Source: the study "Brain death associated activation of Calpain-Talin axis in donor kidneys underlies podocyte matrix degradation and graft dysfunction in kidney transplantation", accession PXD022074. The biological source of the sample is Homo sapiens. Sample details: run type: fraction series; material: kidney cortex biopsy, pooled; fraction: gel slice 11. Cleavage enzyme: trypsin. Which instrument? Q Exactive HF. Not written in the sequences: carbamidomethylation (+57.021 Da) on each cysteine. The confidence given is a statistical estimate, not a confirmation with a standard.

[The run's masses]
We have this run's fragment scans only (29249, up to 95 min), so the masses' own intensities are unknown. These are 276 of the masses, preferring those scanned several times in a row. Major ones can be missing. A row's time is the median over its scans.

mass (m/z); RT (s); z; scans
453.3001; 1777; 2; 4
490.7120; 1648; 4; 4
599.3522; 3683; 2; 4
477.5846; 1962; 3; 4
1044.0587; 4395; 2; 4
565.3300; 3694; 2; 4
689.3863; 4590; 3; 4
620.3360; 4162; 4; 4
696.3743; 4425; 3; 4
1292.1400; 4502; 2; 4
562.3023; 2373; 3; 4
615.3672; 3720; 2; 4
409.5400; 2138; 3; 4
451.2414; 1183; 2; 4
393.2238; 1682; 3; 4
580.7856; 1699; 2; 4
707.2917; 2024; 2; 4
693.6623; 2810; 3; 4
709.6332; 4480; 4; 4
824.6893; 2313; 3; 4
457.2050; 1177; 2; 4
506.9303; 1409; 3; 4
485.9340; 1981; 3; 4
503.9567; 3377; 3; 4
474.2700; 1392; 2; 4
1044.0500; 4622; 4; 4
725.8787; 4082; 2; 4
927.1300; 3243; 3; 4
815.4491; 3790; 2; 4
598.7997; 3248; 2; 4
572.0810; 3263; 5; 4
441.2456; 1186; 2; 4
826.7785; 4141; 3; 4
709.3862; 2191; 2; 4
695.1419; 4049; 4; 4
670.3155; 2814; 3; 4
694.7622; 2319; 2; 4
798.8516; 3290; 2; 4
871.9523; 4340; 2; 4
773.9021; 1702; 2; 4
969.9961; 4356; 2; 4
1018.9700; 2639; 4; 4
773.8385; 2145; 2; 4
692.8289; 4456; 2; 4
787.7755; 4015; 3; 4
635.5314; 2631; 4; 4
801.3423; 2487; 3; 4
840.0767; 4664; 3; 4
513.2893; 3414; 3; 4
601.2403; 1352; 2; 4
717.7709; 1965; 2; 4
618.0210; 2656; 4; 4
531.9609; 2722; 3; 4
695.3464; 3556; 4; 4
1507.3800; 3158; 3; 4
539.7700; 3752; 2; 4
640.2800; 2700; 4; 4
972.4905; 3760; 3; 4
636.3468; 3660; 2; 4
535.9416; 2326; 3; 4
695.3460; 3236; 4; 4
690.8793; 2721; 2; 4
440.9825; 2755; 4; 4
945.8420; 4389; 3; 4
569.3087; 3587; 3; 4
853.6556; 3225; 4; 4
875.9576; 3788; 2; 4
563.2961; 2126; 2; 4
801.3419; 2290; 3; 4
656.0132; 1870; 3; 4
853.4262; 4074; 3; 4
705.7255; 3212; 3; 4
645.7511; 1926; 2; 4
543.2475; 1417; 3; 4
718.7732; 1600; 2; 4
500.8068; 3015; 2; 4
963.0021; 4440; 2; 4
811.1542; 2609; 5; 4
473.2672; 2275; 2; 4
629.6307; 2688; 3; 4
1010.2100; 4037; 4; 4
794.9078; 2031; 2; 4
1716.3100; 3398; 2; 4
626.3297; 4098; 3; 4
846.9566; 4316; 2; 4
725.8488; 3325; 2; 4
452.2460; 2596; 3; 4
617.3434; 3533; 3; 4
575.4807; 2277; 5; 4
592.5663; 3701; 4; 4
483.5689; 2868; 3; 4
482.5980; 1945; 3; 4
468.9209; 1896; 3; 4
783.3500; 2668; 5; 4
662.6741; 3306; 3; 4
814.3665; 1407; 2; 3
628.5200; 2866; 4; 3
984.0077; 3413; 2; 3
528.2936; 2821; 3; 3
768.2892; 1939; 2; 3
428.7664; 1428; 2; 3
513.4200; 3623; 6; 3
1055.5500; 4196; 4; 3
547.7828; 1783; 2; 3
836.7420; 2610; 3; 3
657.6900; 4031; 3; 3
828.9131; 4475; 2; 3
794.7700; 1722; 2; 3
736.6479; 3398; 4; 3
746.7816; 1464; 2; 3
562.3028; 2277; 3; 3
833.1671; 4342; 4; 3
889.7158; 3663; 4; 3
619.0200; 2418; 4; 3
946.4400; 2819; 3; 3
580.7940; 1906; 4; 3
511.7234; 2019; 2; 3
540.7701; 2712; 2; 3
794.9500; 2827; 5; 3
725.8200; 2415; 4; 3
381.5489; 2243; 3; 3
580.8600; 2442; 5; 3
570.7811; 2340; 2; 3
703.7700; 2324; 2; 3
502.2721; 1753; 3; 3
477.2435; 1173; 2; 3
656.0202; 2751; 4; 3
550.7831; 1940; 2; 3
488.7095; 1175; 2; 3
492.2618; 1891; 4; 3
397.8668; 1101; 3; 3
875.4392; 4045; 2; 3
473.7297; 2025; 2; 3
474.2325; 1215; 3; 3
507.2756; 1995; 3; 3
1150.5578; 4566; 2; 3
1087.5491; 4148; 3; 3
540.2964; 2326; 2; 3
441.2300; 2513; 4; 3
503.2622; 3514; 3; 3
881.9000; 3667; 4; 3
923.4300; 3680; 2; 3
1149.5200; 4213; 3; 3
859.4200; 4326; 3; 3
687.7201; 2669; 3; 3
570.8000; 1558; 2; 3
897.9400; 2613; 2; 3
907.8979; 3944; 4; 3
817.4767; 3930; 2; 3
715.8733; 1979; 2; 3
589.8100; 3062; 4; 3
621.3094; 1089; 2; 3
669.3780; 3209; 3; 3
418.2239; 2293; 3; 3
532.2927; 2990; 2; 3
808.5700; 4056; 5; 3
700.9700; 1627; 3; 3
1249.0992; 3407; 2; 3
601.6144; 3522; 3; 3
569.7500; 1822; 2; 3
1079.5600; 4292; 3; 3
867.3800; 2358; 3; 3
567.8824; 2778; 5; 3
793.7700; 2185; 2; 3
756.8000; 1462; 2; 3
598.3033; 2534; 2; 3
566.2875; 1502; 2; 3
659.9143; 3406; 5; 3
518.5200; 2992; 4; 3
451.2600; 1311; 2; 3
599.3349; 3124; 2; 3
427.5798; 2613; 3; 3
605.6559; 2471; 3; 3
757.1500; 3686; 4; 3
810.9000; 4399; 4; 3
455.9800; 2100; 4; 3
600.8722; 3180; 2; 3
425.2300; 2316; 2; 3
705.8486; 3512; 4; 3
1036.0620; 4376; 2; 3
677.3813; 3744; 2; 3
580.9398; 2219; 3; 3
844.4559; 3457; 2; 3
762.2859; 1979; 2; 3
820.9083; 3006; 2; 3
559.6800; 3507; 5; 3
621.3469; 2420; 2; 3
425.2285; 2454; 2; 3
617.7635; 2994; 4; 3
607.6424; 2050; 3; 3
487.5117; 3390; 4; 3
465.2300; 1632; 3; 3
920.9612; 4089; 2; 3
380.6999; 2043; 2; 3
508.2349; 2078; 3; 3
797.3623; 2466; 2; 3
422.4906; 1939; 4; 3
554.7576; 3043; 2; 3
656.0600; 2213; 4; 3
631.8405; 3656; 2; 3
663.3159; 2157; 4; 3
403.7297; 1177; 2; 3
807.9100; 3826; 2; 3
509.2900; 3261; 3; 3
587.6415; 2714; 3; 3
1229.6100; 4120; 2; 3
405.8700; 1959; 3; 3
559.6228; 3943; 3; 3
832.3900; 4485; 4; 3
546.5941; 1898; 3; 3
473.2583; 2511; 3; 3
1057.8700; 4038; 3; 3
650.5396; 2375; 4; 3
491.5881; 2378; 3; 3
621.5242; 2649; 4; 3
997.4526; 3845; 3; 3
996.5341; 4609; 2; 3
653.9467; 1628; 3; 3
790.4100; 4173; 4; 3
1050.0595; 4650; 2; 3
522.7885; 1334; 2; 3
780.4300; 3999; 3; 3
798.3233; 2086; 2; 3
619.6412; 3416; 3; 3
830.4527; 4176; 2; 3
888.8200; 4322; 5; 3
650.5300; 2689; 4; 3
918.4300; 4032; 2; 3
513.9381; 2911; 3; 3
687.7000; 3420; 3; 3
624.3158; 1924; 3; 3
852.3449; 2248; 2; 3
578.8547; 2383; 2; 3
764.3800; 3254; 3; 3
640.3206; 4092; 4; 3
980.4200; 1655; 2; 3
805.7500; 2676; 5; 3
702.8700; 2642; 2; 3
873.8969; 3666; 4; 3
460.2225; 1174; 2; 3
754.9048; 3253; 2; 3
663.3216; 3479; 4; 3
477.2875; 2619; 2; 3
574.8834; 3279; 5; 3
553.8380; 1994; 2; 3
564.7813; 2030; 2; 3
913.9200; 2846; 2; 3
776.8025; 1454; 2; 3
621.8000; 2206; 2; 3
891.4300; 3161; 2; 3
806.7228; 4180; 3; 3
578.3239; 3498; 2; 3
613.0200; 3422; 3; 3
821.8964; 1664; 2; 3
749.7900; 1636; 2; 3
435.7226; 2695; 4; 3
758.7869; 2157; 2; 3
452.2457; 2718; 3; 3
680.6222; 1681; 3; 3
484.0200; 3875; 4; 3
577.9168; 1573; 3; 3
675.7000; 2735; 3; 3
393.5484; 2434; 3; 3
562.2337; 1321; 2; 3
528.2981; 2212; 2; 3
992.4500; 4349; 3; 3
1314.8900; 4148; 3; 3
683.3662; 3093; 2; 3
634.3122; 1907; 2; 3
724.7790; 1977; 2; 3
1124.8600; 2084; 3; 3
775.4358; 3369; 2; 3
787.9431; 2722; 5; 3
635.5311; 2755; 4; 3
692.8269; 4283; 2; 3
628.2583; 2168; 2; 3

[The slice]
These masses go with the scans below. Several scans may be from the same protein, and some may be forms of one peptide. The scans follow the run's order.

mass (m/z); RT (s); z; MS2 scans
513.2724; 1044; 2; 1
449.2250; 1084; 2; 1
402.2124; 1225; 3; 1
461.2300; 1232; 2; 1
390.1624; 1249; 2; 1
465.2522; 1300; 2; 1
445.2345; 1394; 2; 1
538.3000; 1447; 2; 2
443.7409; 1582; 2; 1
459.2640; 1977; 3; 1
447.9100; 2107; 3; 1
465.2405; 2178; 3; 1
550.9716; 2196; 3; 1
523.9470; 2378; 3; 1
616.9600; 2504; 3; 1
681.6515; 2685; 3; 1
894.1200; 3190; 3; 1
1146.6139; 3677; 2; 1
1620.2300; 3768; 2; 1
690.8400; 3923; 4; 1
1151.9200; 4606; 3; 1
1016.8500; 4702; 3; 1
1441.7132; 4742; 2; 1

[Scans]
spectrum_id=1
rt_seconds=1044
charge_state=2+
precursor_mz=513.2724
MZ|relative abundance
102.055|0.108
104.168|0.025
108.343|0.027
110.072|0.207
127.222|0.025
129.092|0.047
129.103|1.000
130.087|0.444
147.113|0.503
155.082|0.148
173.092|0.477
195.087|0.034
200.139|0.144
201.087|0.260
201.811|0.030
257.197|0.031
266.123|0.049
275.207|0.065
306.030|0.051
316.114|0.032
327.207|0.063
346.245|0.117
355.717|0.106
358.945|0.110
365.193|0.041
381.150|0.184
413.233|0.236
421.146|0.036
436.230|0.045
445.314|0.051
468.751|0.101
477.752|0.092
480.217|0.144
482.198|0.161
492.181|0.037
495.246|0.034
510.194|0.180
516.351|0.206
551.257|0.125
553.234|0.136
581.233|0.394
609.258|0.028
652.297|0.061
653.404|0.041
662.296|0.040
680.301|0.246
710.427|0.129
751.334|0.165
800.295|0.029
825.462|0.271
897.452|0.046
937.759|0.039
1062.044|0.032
Assignment: AEDGHAVAKK
Probability: 99%
Fragment ions: 102.055 [immonium E] | 110.072 [immonium H] | 129.103 [y1-H2O] | 130.087 [y1-NH3] | 147.113 [y1] | 173.092 [a2] | 195.087 [GH internal] | 200.139 [AK internal] | 201.087 [b2] | 257.197 [y2-H2O] | 266.123 [GHA internal] | 275.207 [y2] | 316.114 [b3] | 327.207 [y6^2] | 346.245 [y3] | 355.717 [y7^2] | 365.193 [GHAV internal] | 381.150 [DGHA internal] | 413.233 [y8^2] | 445.314 [y4] | 468.751 [y9-H2O^2] | 477.752 [y9^2] | 482.198 [a5] | 492.181 [b5-H2O] | 510.194 [b5] | 516.351 [y5] | 553.234 [a6] | 581.233 [b6] | 653.404 [y6] | 662.296 [b7-H2O] | 680.301 [b7] | 710.427 [y7] | 751.334 [b8] | 825.462 [y8]

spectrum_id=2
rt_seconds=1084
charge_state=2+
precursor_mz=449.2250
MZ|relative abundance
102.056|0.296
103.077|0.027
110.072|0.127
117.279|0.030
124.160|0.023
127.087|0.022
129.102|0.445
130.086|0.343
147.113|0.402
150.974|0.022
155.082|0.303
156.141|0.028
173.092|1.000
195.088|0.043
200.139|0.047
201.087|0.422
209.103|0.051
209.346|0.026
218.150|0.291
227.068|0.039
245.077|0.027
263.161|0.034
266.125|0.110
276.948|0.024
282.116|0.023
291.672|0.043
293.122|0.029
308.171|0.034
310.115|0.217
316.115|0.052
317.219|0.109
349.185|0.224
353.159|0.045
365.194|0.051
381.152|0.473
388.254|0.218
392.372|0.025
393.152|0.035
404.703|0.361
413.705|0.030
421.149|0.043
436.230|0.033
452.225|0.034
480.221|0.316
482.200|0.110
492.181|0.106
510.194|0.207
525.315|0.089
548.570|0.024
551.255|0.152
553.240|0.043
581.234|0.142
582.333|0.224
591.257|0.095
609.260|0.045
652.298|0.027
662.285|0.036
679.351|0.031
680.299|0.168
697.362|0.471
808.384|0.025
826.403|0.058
Compared with scan 1, the neutral mass is about 128.09 Da lighter. The peaks in common include that scan's b2, b3, b5, b6, b7 and y1. Shifted by that mass, divided by the ion's charge: that scan's y3 to 218.150 (y2 here), y4 to 317.219 (y3 here), y5 to 388.254 (y4 here), y6 to 525.315 (y5 here), y6^2 to 263.161 (y5^2 here).
Assignment: AEDGHAVAK
Probability: 99%
Fragment ions: 102.056 [immonium E] | 110.072 [immonium H] | 129.102 [y1-H2O] | 130.086 [y1-NH3] | 147.113 [y1] | 173.092 [a2] | 195.088 [GH internal] | 200.139 [y2-H2O] | 201.087 [b2] | 209.103 [HA internal] | 218.150 [y2] | 227.068 [ED-H2O internal] | 245.077 [ED internal] | 263.161 [y5^2] | 266.125 [GHA internal] | 282.116 [b6-H2O^2] | 291.672 [y6^2] | 308.171 [HAV internal] | 310.115 [DGH internal] | 316.115 [b3] | 317.219 [y3] | 349.185 [y7^2] | 365.194 [GHAV internal] | 381.152 [DGHA internal] | 388.254 [y4] | 404.703 [y8-H2O^2] | 413.705 [y8^2] | 482.200 [a5] | 492.181 [b5-H2O] | 510.194 [b5] | 525.315 [y5] | 553.240 [a6] | 581.234 [b6] | 582.333 [y6] | 662.285 [b7-H2O] | 679.351 [y7-H2O] | 680.299 [b7] | 697.362 [y7] | 826.403 [y8]

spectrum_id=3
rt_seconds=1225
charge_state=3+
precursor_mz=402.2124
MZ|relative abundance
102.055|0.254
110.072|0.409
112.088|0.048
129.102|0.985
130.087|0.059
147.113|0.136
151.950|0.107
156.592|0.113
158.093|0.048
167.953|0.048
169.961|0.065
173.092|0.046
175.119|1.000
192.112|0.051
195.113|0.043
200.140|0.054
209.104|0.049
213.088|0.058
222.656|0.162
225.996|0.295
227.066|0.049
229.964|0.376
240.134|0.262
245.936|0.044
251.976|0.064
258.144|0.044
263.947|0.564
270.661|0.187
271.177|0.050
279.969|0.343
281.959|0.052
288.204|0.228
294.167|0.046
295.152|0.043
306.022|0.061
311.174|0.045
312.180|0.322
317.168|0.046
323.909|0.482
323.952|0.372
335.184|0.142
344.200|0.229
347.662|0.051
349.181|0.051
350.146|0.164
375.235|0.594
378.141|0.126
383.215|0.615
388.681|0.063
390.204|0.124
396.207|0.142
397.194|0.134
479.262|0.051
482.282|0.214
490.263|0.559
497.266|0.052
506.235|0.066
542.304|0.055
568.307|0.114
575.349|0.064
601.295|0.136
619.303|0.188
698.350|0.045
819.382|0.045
Assignment: EKKEAEDSLR
Probability: 99%
Fragment ions: 102.055 [a1] | 112.088 [immonium R-NH3] | 158.093 [y1-NH3] | 175.119 [y1] | 240.134 [b2-H2O] | 258.144 [b2] | 271.177 [y2-NH3] | 288.204 [y2] | 349.181 [b6-H2O^2] | 375.235 [y3] | 396.207 [parent-H2O^3] | 490.263 [y4] | 497.266 [b4-H2O] | 568.307 [b5-H2O] | 601.295 [y5-H2O] | 619.303 [y5] | 819.382 [y7]

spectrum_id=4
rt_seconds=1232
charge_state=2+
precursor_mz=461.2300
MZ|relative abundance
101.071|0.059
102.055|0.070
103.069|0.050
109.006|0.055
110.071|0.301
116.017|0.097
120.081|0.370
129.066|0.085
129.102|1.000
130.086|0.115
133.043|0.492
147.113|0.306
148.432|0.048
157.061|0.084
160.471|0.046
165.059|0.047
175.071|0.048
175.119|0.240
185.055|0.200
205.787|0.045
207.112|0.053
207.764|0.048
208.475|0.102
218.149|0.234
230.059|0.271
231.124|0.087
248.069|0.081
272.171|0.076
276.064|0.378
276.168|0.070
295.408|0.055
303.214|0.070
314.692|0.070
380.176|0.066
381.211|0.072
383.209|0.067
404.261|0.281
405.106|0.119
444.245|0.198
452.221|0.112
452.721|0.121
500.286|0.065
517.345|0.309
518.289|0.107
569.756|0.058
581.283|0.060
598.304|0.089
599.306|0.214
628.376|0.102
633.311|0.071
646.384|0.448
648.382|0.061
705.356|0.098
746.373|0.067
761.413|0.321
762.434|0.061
Assignment: CDELTRK
Probability: 90%
Fragment ions: 102.055 [immonium E] | 129.102 [y1-H2O] | 130.086 [y1-NH3] | 133.043 [a1] | 147.113 [y1] | 248.069 [a2] | 276.064 [b2] | 303.214 [y2] | 314.692 [y5-H2O^2] | 381.211 [y6^2] | 404.261 [y3] | 405.106 [b3] | 452.221 [parent-H2O^2] | 452.721 [parent-H2O^2 M+1] | 500.286 [ELTR internal] | 517.345 [y4] | 628.376 [y5-H2O] | 646.384 [y5] | 761.413 [y6]

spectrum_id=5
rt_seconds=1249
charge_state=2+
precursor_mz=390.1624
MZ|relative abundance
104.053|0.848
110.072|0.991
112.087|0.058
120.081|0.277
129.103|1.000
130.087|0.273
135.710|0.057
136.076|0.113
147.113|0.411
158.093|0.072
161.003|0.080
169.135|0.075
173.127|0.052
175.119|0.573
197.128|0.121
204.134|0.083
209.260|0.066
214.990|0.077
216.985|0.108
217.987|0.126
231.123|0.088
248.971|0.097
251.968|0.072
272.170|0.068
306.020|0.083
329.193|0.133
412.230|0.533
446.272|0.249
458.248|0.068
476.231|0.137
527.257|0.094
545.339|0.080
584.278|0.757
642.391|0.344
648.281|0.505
Assignment: MGDM(ox)GPR
Probability: 99%
Fragment ions: 104.053 [immonium M] | 112.087 [immonium R-NH3] | 158.093 [y1-NH3] | 175.119 [y1] | 272.170 [y2] | 329.193 [y3] | 412.230 [y4-CH4SO] | 476.231 [y4] | 527.257 [y5-CH4SO] | 584.278 [y6-CH4SO] | 648.281 [y6]

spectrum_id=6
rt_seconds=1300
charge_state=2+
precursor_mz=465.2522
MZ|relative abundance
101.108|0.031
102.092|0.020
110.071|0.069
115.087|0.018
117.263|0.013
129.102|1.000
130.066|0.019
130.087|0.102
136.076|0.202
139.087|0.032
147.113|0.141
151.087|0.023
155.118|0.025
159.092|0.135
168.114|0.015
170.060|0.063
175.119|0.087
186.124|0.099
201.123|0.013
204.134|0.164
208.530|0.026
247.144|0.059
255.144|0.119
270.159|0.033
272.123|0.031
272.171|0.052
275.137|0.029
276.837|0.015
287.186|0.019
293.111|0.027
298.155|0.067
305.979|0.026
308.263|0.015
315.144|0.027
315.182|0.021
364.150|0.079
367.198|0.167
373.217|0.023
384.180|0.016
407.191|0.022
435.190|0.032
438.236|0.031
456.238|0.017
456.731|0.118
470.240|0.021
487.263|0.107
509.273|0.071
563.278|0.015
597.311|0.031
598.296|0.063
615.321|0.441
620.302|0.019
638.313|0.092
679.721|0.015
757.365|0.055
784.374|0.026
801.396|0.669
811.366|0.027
Assignment: KWQNTPR
Probability: 99%
Fragment ions: 101.108 [a1] | 159.092 [immonium W] | 175.119 [y1] | 255.144 [y2-NH3] | 272.171 [y2] | 287.186 [a2] | 298.155 [b2-NH3] | 315.144 [WQ internal] | 315.182 [b2] | 373.217 [y3] | 470.240 [y4-NH3] | 487.263 [y4] | 597.311 [y5-H2O] | 598.296 [y5-NH3] | 615.321 [y5] | 784.374 [y6-NH3] | 801.396 [y6]
Probably mixed in: KYEAAYGK (2+, m/z 465.24): 147.113 [y1] | 204.134 [y2] | 367.198 [y3] | 438.236 [y4] | 509.273 [y5] | 638.313 [y6]

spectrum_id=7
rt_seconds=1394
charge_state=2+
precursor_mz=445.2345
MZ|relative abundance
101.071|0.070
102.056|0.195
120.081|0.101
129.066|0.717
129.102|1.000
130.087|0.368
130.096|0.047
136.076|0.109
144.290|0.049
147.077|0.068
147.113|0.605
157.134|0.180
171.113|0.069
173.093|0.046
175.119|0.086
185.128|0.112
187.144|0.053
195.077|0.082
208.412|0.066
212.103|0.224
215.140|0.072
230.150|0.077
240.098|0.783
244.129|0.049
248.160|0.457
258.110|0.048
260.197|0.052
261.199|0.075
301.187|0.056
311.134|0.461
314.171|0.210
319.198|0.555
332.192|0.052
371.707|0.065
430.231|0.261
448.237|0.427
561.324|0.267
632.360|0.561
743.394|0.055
Assignment: EQALEATK
Probability: 99%
Fragment ions: 101.071 [immonium Q] | 102.056 [a1] | 129.102 [y1-H2O] | 130.087 [y1-NH3] | 147.113 [y1] | 157.134 [AL-CO internal] | 173.093 [AT internal] | 185.128 [AL internal] | 230.150 [y2-H2O] | 240.098 [b2-H2O] | 248.160 [y2] | 258.110 [b2] | 301.187 [y3-H2O] | 311.134 [b3-H2O] | 314.171 [ALE internal] | 319.198 [y3] | 371.707 [y7-H2O^2] | 430.231 [y4-H2O] | 448.237 [y4] | 561.324 [y5] | 632.360 [y6] | 743.394 [y7-NH3]

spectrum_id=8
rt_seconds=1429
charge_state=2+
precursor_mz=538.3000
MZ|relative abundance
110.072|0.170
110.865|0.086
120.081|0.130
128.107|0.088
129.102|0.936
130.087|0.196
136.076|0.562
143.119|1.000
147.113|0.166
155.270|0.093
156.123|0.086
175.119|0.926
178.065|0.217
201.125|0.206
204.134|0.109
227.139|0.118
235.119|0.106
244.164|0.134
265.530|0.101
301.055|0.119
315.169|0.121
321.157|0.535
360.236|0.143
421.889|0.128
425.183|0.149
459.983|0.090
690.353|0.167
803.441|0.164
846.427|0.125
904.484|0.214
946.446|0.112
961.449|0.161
Assignment: no reliable match

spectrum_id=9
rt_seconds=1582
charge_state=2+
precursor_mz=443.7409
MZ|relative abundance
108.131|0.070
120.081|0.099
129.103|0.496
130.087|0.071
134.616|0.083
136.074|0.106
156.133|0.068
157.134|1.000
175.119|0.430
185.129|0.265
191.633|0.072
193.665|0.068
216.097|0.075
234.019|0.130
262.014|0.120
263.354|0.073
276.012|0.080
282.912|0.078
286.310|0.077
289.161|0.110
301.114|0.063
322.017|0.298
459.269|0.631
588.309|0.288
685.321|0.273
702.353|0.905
Assignment: ALNEGINR
Probability: 99%
Fragment ions: 157.134 [a2] | 175.119 [y1] | 185.129 [b2] | 289.161 [y2] | 301.114 [NEG internal] | 459.269 [y4] | 588.309 [y5] | 685.321 [y6-NH3] | 702.353 [y6]

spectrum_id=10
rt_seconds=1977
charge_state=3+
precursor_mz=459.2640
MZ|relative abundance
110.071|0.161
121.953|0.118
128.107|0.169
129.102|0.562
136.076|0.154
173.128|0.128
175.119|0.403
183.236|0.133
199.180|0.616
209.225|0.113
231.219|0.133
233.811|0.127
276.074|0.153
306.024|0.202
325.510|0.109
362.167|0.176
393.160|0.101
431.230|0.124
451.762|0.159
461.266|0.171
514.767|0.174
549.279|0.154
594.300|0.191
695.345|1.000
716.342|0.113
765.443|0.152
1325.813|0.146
Assignment: no peptide assigned

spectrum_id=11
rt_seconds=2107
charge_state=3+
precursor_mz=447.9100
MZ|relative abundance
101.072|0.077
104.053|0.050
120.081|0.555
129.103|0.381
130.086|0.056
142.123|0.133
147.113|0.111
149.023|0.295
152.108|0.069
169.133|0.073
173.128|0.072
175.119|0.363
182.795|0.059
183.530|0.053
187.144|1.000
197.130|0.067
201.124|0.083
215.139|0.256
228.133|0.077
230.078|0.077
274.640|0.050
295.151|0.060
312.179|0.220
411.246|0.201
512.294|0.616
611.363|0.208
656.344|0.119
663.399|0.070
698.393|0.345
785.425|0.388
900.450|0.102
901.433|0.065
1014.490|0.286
Assignment: LTLNDSSVTVHR
Probability: 99%
Fragment ions: 173.128 [VT-CO internal] | 175.119 [y1] | 187.144 [a2] | 197.130 [b2-H2O] | 201.124 [VT internal] | 215.139 [b2] | 228.133 [LN internal] | 230.078 [ND internal] | 295.151 [y2-NH3] | 312.179 [y2] | 411.246 [y3] | 512.294 [y4] | 611.363 [y5] | 698.393 [y6] | 785.425 [y7] | 900.450 [y8] | 1014.490 [y9]

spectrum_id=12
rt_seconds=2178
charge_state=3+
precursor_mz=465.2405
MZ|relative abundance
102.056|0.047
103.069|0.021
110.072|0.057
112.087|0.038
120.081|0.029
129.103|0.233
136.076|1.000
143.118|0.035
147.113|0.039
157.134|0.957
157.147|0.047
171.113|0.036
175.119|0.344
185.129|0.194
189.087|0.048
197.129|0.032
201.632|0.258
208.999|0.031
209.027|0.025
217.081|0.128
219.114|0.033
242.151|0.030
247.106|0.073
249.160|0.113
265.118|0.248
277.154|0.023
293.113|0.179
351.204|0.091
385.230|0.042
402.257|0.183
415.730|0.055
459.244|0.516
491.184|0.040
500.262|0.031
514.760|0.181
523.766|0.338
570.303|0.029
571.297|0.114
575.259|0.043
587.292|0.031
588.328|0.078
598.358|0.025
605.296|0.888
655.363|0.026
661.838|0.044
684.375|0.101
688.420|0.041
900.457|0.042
Assignment: ALYESELADARR
Probability: 99%
Fragment ions: 102.056 [immonium E] | 112.087 [immonium R-NH3] | 136.076 [immonium Y] | 157.134 [a2] | 175.119 [y1] | 185.129 [b2] | 189.087 [ES-CO internal] | 201.632 [y3^2] | 217.081 [ES internal] | 249.160 [LY-CO internal] | 265.118 [YE-CO internal] | 277.154 [LY internal] | 293.113 [YE internal] | 351.204 [y6^2] | 385.230 [y3-NH3] | 402.257 [y3] | 415.730 [y7^2] | 459.244 [y8^2] | 500.262 [y4-NH3] | 514.760 [y9-H2O^2] | 523.766 [y9^2] | 571.297 [y5-NH3] | 588.328 [y5] | 605.296 [y10^2] | 661.838 [y11^2] | 684.375 [y6-NH3] | 900.457 [y8-NH3]

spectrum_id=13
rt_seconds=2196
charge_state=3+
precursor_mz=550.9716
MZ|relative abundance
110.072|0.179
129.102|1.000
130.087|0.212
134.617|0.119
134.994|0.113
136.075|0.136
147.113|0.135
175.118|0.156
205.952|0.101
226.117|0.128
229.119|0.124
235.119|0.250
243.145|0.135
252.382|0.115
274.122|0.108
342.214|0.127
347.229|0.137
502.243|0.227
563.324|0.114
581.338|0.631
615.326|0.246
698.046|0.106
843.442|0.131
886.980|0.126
Assignment: NKVCLLDVQPHTVK
Probability: 99%
Fragment ions: 110.072 [immonium H] | 129.102 [y1-H2O] | 130.087 [y1-NH3] | 147.113 [y1] | 226.117 [b2-NH3] | 229.119 [LD internal] | 235.119 [PH internal] | 243.145 [b2] | 274.122 [CL internal] | 342.214 [b3] | 347.229 [y3] | 502.243 [b4] | 563.324 [y5-H2O] | 581.338 [y5] | 615.326 [b5] | 843.442 [b7]

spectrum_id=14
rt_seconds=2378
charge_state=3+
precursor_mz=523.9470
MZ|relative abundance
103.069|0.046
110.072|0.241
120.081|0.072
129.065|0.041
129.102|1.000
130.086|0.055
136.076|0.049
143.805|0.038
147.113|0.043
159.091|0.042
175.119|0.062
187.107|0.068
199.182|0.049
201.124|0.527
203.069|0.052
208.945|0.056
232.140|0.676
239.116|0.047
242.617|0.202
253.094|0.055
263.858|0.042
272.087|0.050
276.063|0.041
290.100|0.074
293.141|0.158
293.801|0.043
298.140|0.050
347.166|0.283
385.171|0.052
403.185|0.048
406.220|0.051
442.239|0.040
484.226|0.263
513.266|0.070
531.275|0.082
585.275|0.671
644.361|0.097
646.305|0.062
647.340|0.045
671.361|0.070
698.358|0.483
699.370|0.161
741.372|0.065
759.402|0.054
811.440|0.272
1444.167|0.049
Assignment: DIKSDSILLTHDGR
Probability: 98%
Fragment ions: 110.072 [immonium H] | 175.119 [y1] | 201.124 [a2] | 232.140 [y2] | 239.116 [TH internal] | 242.617 [y4^2] | 253.094 [HD internal] | 272.087 [SDS-H2O internal] | 290.100 [SDS internal] | 293.141 [y5^2] | 347.166 [y3] | 403.185 [SDSI internal] | 406.220 [y7^2] | 484.226 [y4] | 585.275 [y5] | 646.305 [b6] | 671.361 [y12^2] | 698.358 [y6] | 741.372 [b7-H2O] | 811.440 [y7]

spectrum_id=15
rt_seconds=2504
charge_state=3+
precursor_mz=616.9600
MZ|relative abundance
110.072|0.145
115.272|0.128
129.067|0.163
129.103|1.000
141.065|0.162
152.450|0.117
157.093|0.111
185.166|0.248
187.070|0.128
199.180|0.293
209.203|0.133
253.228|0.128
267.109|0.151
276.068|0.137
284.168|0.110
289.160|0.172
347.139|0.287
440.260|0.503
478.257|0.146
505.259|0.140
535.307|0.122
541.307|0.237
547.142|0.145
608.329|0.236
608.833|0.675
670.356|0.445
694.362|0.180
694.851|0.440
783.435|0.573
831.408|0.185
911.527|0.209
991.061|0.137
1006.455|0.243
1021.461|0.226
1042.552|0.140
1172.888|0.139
Assignment: QCCDEIMKIETPAPR picked at isotope +1
Probability: 90%
Fragment ions: 440.260 [y4] | 541.307 [y5] | 670.356 [y6] | 783.435 [y7] | 911.527 [y8]

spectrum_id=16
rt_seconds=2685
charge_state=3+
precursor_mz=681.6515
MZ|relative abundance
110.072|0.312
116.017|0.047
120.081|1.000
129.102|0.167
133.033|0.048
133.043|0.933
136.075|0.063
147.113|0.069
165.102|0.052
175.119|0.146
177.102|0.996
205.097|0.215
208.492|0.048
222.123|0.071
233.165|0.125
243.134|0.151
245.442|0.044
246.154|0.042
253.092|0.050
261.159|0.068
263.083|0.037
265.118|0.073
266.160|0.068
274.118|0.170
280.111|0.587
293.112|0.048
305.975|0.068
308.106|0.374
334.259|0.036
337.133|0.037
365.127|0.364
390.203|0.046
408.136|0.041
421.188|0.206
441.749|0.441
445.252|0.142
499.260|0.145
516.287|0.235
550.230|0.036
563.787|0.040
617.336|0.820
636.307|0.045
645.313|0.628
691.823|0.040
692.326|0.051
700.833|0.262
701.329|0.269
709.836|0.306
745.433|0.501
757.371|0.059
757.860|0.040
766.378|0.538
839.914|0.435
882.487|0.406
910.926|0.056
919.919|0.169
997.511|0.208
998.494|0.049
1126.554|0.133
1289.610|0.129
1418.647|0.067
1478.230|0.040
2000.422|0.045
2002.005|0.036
Assignment: GFCFLEYEDHKTAAQAR
Probability: 99%
Fragment ions: 110.072 [immonium H] | 120.081 [immonium F] | 133.043 [immonium C(cam)] | 136.075 [immonium Y] | 175.119 [y1] | 177.102 [a2] | 205.097 [b2] | 233.165 [FL-CO internal] | 243.134 [LE internal] | 246.154 [y2] | 253.092 [DH internal] | 261.159 [FL internal] | 265.118 [EY-CO internal] | 266.160 [HK internal] | 280.111 [FC-CO internal] | 293.112 [EY internal] | 308.106 [FC internal] | 337.133 [a3] | 365.127 [b3] | 390.203 [FLE internal] | 408.136 [YED internal] | 421.188 [CFL internal] | 441.749 [y8^2] | 445.252 [y4] | 499.260 [y9^2] | 516.287 [y5] | 550.230 [CFLE internal] | 563.787 [y10^2] | 617.336 [y6] | 636.307 [y11-H2O^2] | 645.313 [y11^2] | 700.833 [y12-H2O^2] | 701.329 [y12-NH3^2] | 709.836 [y12^2] | 745.433 [y7] | 757.371 [y13-H2O^2] | 757.860 [y13-NH3^2] | 766.378 [y13^2] | 839.914 [y14^2] | 882.487 [y8] | 910.926 [y15-H2O^2] | 919.919 [y15^2] | 997.511 [y9] | 1126.554 [y10] | 1289.610 [y11] | 1418.647 [y12]

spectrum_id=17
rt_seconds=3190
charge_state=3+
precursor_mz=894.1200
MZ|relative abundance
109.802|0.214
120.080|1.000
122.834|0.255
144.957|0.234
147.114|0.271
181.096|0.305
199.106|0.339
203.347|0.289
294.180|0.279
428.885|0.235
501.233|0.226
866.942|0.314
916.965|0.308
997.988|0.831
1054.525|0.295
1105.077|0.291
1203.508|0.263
Assignment: EPFPTIYVDSQKENERWNVISK picked at isotope +1
Probability: 60%
Fragment ions: 120.080 [immonium F] | 147.114 [y1] | 199.106 [a2] | 501.233 [KENE internal] | 866.942 [y14^2] | 1105.077 [y18^2]

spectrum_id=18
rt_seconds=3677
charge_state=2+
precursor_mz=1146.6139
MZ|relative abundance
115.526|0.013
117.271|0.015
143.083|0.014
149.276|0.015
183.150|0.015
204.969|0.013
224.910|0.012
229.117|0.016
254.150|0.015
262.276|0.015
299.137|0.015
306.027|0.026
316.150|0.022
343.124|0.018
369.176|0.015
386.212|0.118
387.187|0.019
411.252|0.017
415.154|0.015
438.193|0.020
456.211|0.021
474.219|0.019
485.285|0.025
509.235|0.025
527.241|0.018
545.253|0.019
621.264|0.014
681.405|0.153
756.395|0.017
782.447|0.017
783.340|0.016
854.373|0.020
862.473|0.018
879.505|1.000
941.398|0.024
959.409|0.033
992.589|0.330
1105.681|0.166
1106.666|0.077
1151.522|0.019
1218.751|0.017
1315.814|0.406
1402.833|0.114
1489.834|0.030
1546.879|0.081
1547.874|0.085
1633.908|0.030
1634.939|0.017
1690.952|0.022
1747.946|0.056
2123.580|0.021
Assignment: ASLDSAGGSGSSPILLPTPVVGGPR
Probability: 99%
Fragment ions: 229.117 [LD internal] | 254.150 [b3-H2O] | 316.150 [SLD internal] | 369.176 [b4-H2O] | 386.212 [y4] | 387.187 [b4] | 456.211 [b5-H2O] | 474.219 [b5] | 485.285 [y5] | 527.241 [b6-H2O] | 545.253 [b6] | 681.405 [y7] | 782.447 [y8] | 862.473 [y9-NH3] | 879.505 [y9] | 959.409 [b12-H2O] | 992.589 [y10] | 1105.681 [y11] | 1218.751 [y12] | 1315.814 [y13] | 1402.833 [y14] | 1546.879 [y16] | 1547.874 [y16 M+1] | 1633.908 [y17] | 1690.952 [y18] | 1747.946 [y19]

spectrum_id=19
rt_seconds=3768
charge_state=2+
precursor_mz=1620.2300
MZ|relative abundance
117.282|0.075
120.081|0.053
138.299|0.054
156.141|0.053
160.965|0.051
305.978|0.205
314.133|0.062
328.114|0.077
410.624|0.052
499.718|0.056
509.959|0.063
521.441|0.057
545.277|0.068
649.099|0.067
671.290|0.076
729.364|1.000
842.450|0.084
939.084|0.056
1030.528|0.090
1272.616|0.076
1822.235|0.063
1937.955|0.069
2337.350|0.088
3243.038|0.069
Assignment: TPDDFLNSVDEMDTGDTINQSTLPSQQNR picked at isotope +1
Probability: 55%
Fragment ions: 120.081 [immonium F] | 314.133 [b3] | 328.114 [PDD internal] | 545.277 [y4] | 671.290 [b6-H2O] | 729.364 [y6] | 842.450 [y7] | 1030.528 [y9] | 1272.616 [y11]

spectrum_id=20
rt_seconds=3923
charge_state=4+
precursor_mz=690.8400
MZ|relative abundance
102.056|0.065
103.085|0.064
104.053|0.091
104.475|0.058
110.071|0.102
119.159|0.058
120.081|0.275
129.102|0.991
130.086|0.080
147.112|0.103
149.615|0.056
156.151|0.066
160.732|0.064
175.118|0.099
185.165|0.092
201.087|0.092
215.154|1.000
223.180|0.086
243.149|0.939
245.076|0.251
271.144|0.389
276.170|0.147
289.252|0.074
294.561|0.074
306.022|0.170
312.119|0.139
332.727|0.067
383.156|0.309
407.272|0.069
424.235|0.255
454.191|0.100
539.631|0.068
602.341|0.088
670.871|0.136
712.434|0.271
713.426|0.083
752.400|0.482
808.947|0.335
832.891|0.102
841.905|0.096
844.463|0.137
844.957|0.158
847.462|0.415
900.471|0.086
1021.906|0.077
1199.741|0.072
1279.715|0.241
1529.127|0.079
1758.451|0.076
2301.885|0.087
Assignment: not identified

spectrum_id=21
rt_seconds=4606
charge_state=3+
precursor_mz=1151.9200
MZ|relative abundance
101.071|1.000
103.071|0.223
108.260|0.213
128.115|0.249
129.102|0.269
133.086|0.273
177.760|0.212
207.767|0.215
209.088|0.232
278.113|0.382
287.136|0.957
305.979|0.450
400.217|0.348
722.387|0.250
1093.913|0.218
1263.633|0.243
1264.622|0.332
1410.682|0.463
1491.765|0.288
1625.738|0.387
Assignment: SAQIMESQYGHLFDKIIINDDLTVAFNELK picked at isotope +1
Probability: 55%
Fragment ions: 101.071 [immonium Q] | 129.102 [y1-H2O] | 287.136 [b3] | 400.217 [b4] | 1264.622 [y11] | 1491.765 [y13]

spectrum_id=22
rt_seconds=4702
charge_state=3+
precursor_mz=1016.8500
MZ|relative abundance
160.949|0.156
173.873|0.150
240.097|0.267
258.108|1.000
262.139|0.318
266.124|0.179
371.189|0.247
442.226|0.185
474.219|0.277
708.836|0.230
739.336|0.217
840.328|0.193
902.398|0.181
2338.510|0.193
Assignment: EQILEEFSKVTEGLTDVILYHQPDDK picked at isotope +2
Probability: 60%
Fragment ions: 240.097 [b2-H2O] | 258.108 [b2] | 262.139 [y2] | 266.124 [HQ internal] | 371.189 [b3] | 474.219 [y4] | 739.336 [y6] | 902.398 [y7]

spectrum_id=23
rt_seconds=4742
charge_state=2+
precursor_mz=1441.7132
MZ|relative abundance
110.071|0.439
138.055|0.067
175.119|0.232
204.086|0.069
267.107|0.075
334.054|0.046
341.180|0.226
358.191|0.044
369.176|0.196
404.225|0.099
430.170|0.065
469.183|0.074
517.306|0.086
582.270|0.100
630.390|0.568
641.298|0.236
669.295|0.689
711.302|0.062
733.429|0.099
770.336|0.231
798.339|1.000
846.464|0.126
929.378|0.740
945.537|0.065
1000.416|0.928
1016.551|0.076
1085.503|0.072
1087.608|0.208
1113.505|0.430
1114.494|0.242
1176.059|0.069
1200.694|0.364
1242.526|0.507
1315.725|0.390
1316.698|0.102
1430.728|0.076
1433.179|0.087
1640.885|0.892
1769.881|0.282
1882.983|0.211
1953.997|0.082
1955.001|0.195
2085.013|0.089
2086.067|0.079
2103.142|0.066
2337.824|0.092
Assignment: (pyro)-QGSLYHEMAIEPLDDIAAVTDILTQR
Probability: 99%
Fragment ions: 110.071 [immonium H] | 175.119 [y1] | 267.107 [HE internal] | 341.180 [a4] | 369.176 [b4] | 404.225 [y3] | 430.170 [YHE internal] | 469.183 [HEMA internal] | 517.306 [y4] | 630.390 [y5] | 641.298 [a6] | 669.295 [b6] | 798.339 [b7] | 846.464 [y7] | 929.378 [b8] | 945.537 [y8] | 1000.416 [b9] | 1085.503 [a10] | 1087.608 [y10] | 1113.505 [b10] | 1200.694 [y11] | 1242.526 [b11] | 1315.725 [y12] | 1430.728 [y13] | 1433.179 [parent-NH3^2] | 1640.885 [y15] | 1882.983 [y17]

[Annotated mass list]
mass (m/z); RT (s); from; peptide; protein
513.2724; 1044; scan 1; AEDGHAVAKK; LMNB2
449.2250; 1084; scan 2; AEDGHAVAK; LMNB2
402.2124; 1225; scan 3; EKKEAEDSLR; NARS1
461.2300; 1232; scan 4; CDELTRK; DDX5
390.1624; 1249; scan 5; MGDM(ox)GPR; PSPC1
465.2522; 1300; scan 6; KWQNTPR; NUP58
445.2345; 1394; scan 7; EQALEATK; RTKN
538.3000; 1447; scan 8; no label; -
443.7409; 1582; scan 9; ALNEGINR; PLEKHO2
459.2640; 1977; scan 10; no label; -
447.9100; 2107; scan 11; LTLNDSSVTVHR; GUF1
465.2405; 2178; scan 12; ALYESELADARR; LMNB2
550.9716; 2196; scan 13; NKVCLLDVQPHTVK; MPP7
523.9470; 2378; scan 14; DIKSDSILLTHDGR; PAK4
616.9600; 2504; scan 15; QCCDEIMKIETPAPR picked at isotope +1; RTKN
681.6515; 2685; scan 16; GFCFLEYEDHKTAAQAR; SYNCRIP
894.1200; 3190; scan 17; EPFPTIYVDSQKENERWNVISK picked at isotope +1 (uncertain); NARS1, if the peptide is right
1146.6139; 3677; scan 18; ASLDSAGGSGSSPILLPTPVVGGPR; RTKN
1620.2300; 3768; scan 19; TPDDFLNSVDEMDTGDTINQSTLPSQQNR picked at isotope +1 (uncertain); YAP1, if the peptide is right
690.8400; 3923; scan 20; no label; -
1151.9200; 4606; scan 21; SAQIMESQYGHLFDKIIINDDLTVAFNELK picked at isotope +1 (uncertain); MPP7, if the peptide is right
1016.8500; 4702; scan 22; EQILEEFSKVTEGLTDVILYHQPDDK picked at isotope +2 (uncertain); SYNCRIP, if the peptide is right
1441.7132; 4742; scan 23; (pyro)-QGSLYHEMAIEPLDDIAAVTDILTQR; RTKN

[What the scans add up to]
- Scans 1, 2 and 12: 3 peptides of Lamin-B2 (LMNB2, Q03252). These scans cover residues 94-105 and 187-196 of its 620 residues.
- Scans 7, 15, 18 and 23: 4 peptides of Rhotekin (RTKN, Q9BST9). These scans cover residues 66-73, 231-255, 423-437 and 446-471 of its 563 residues.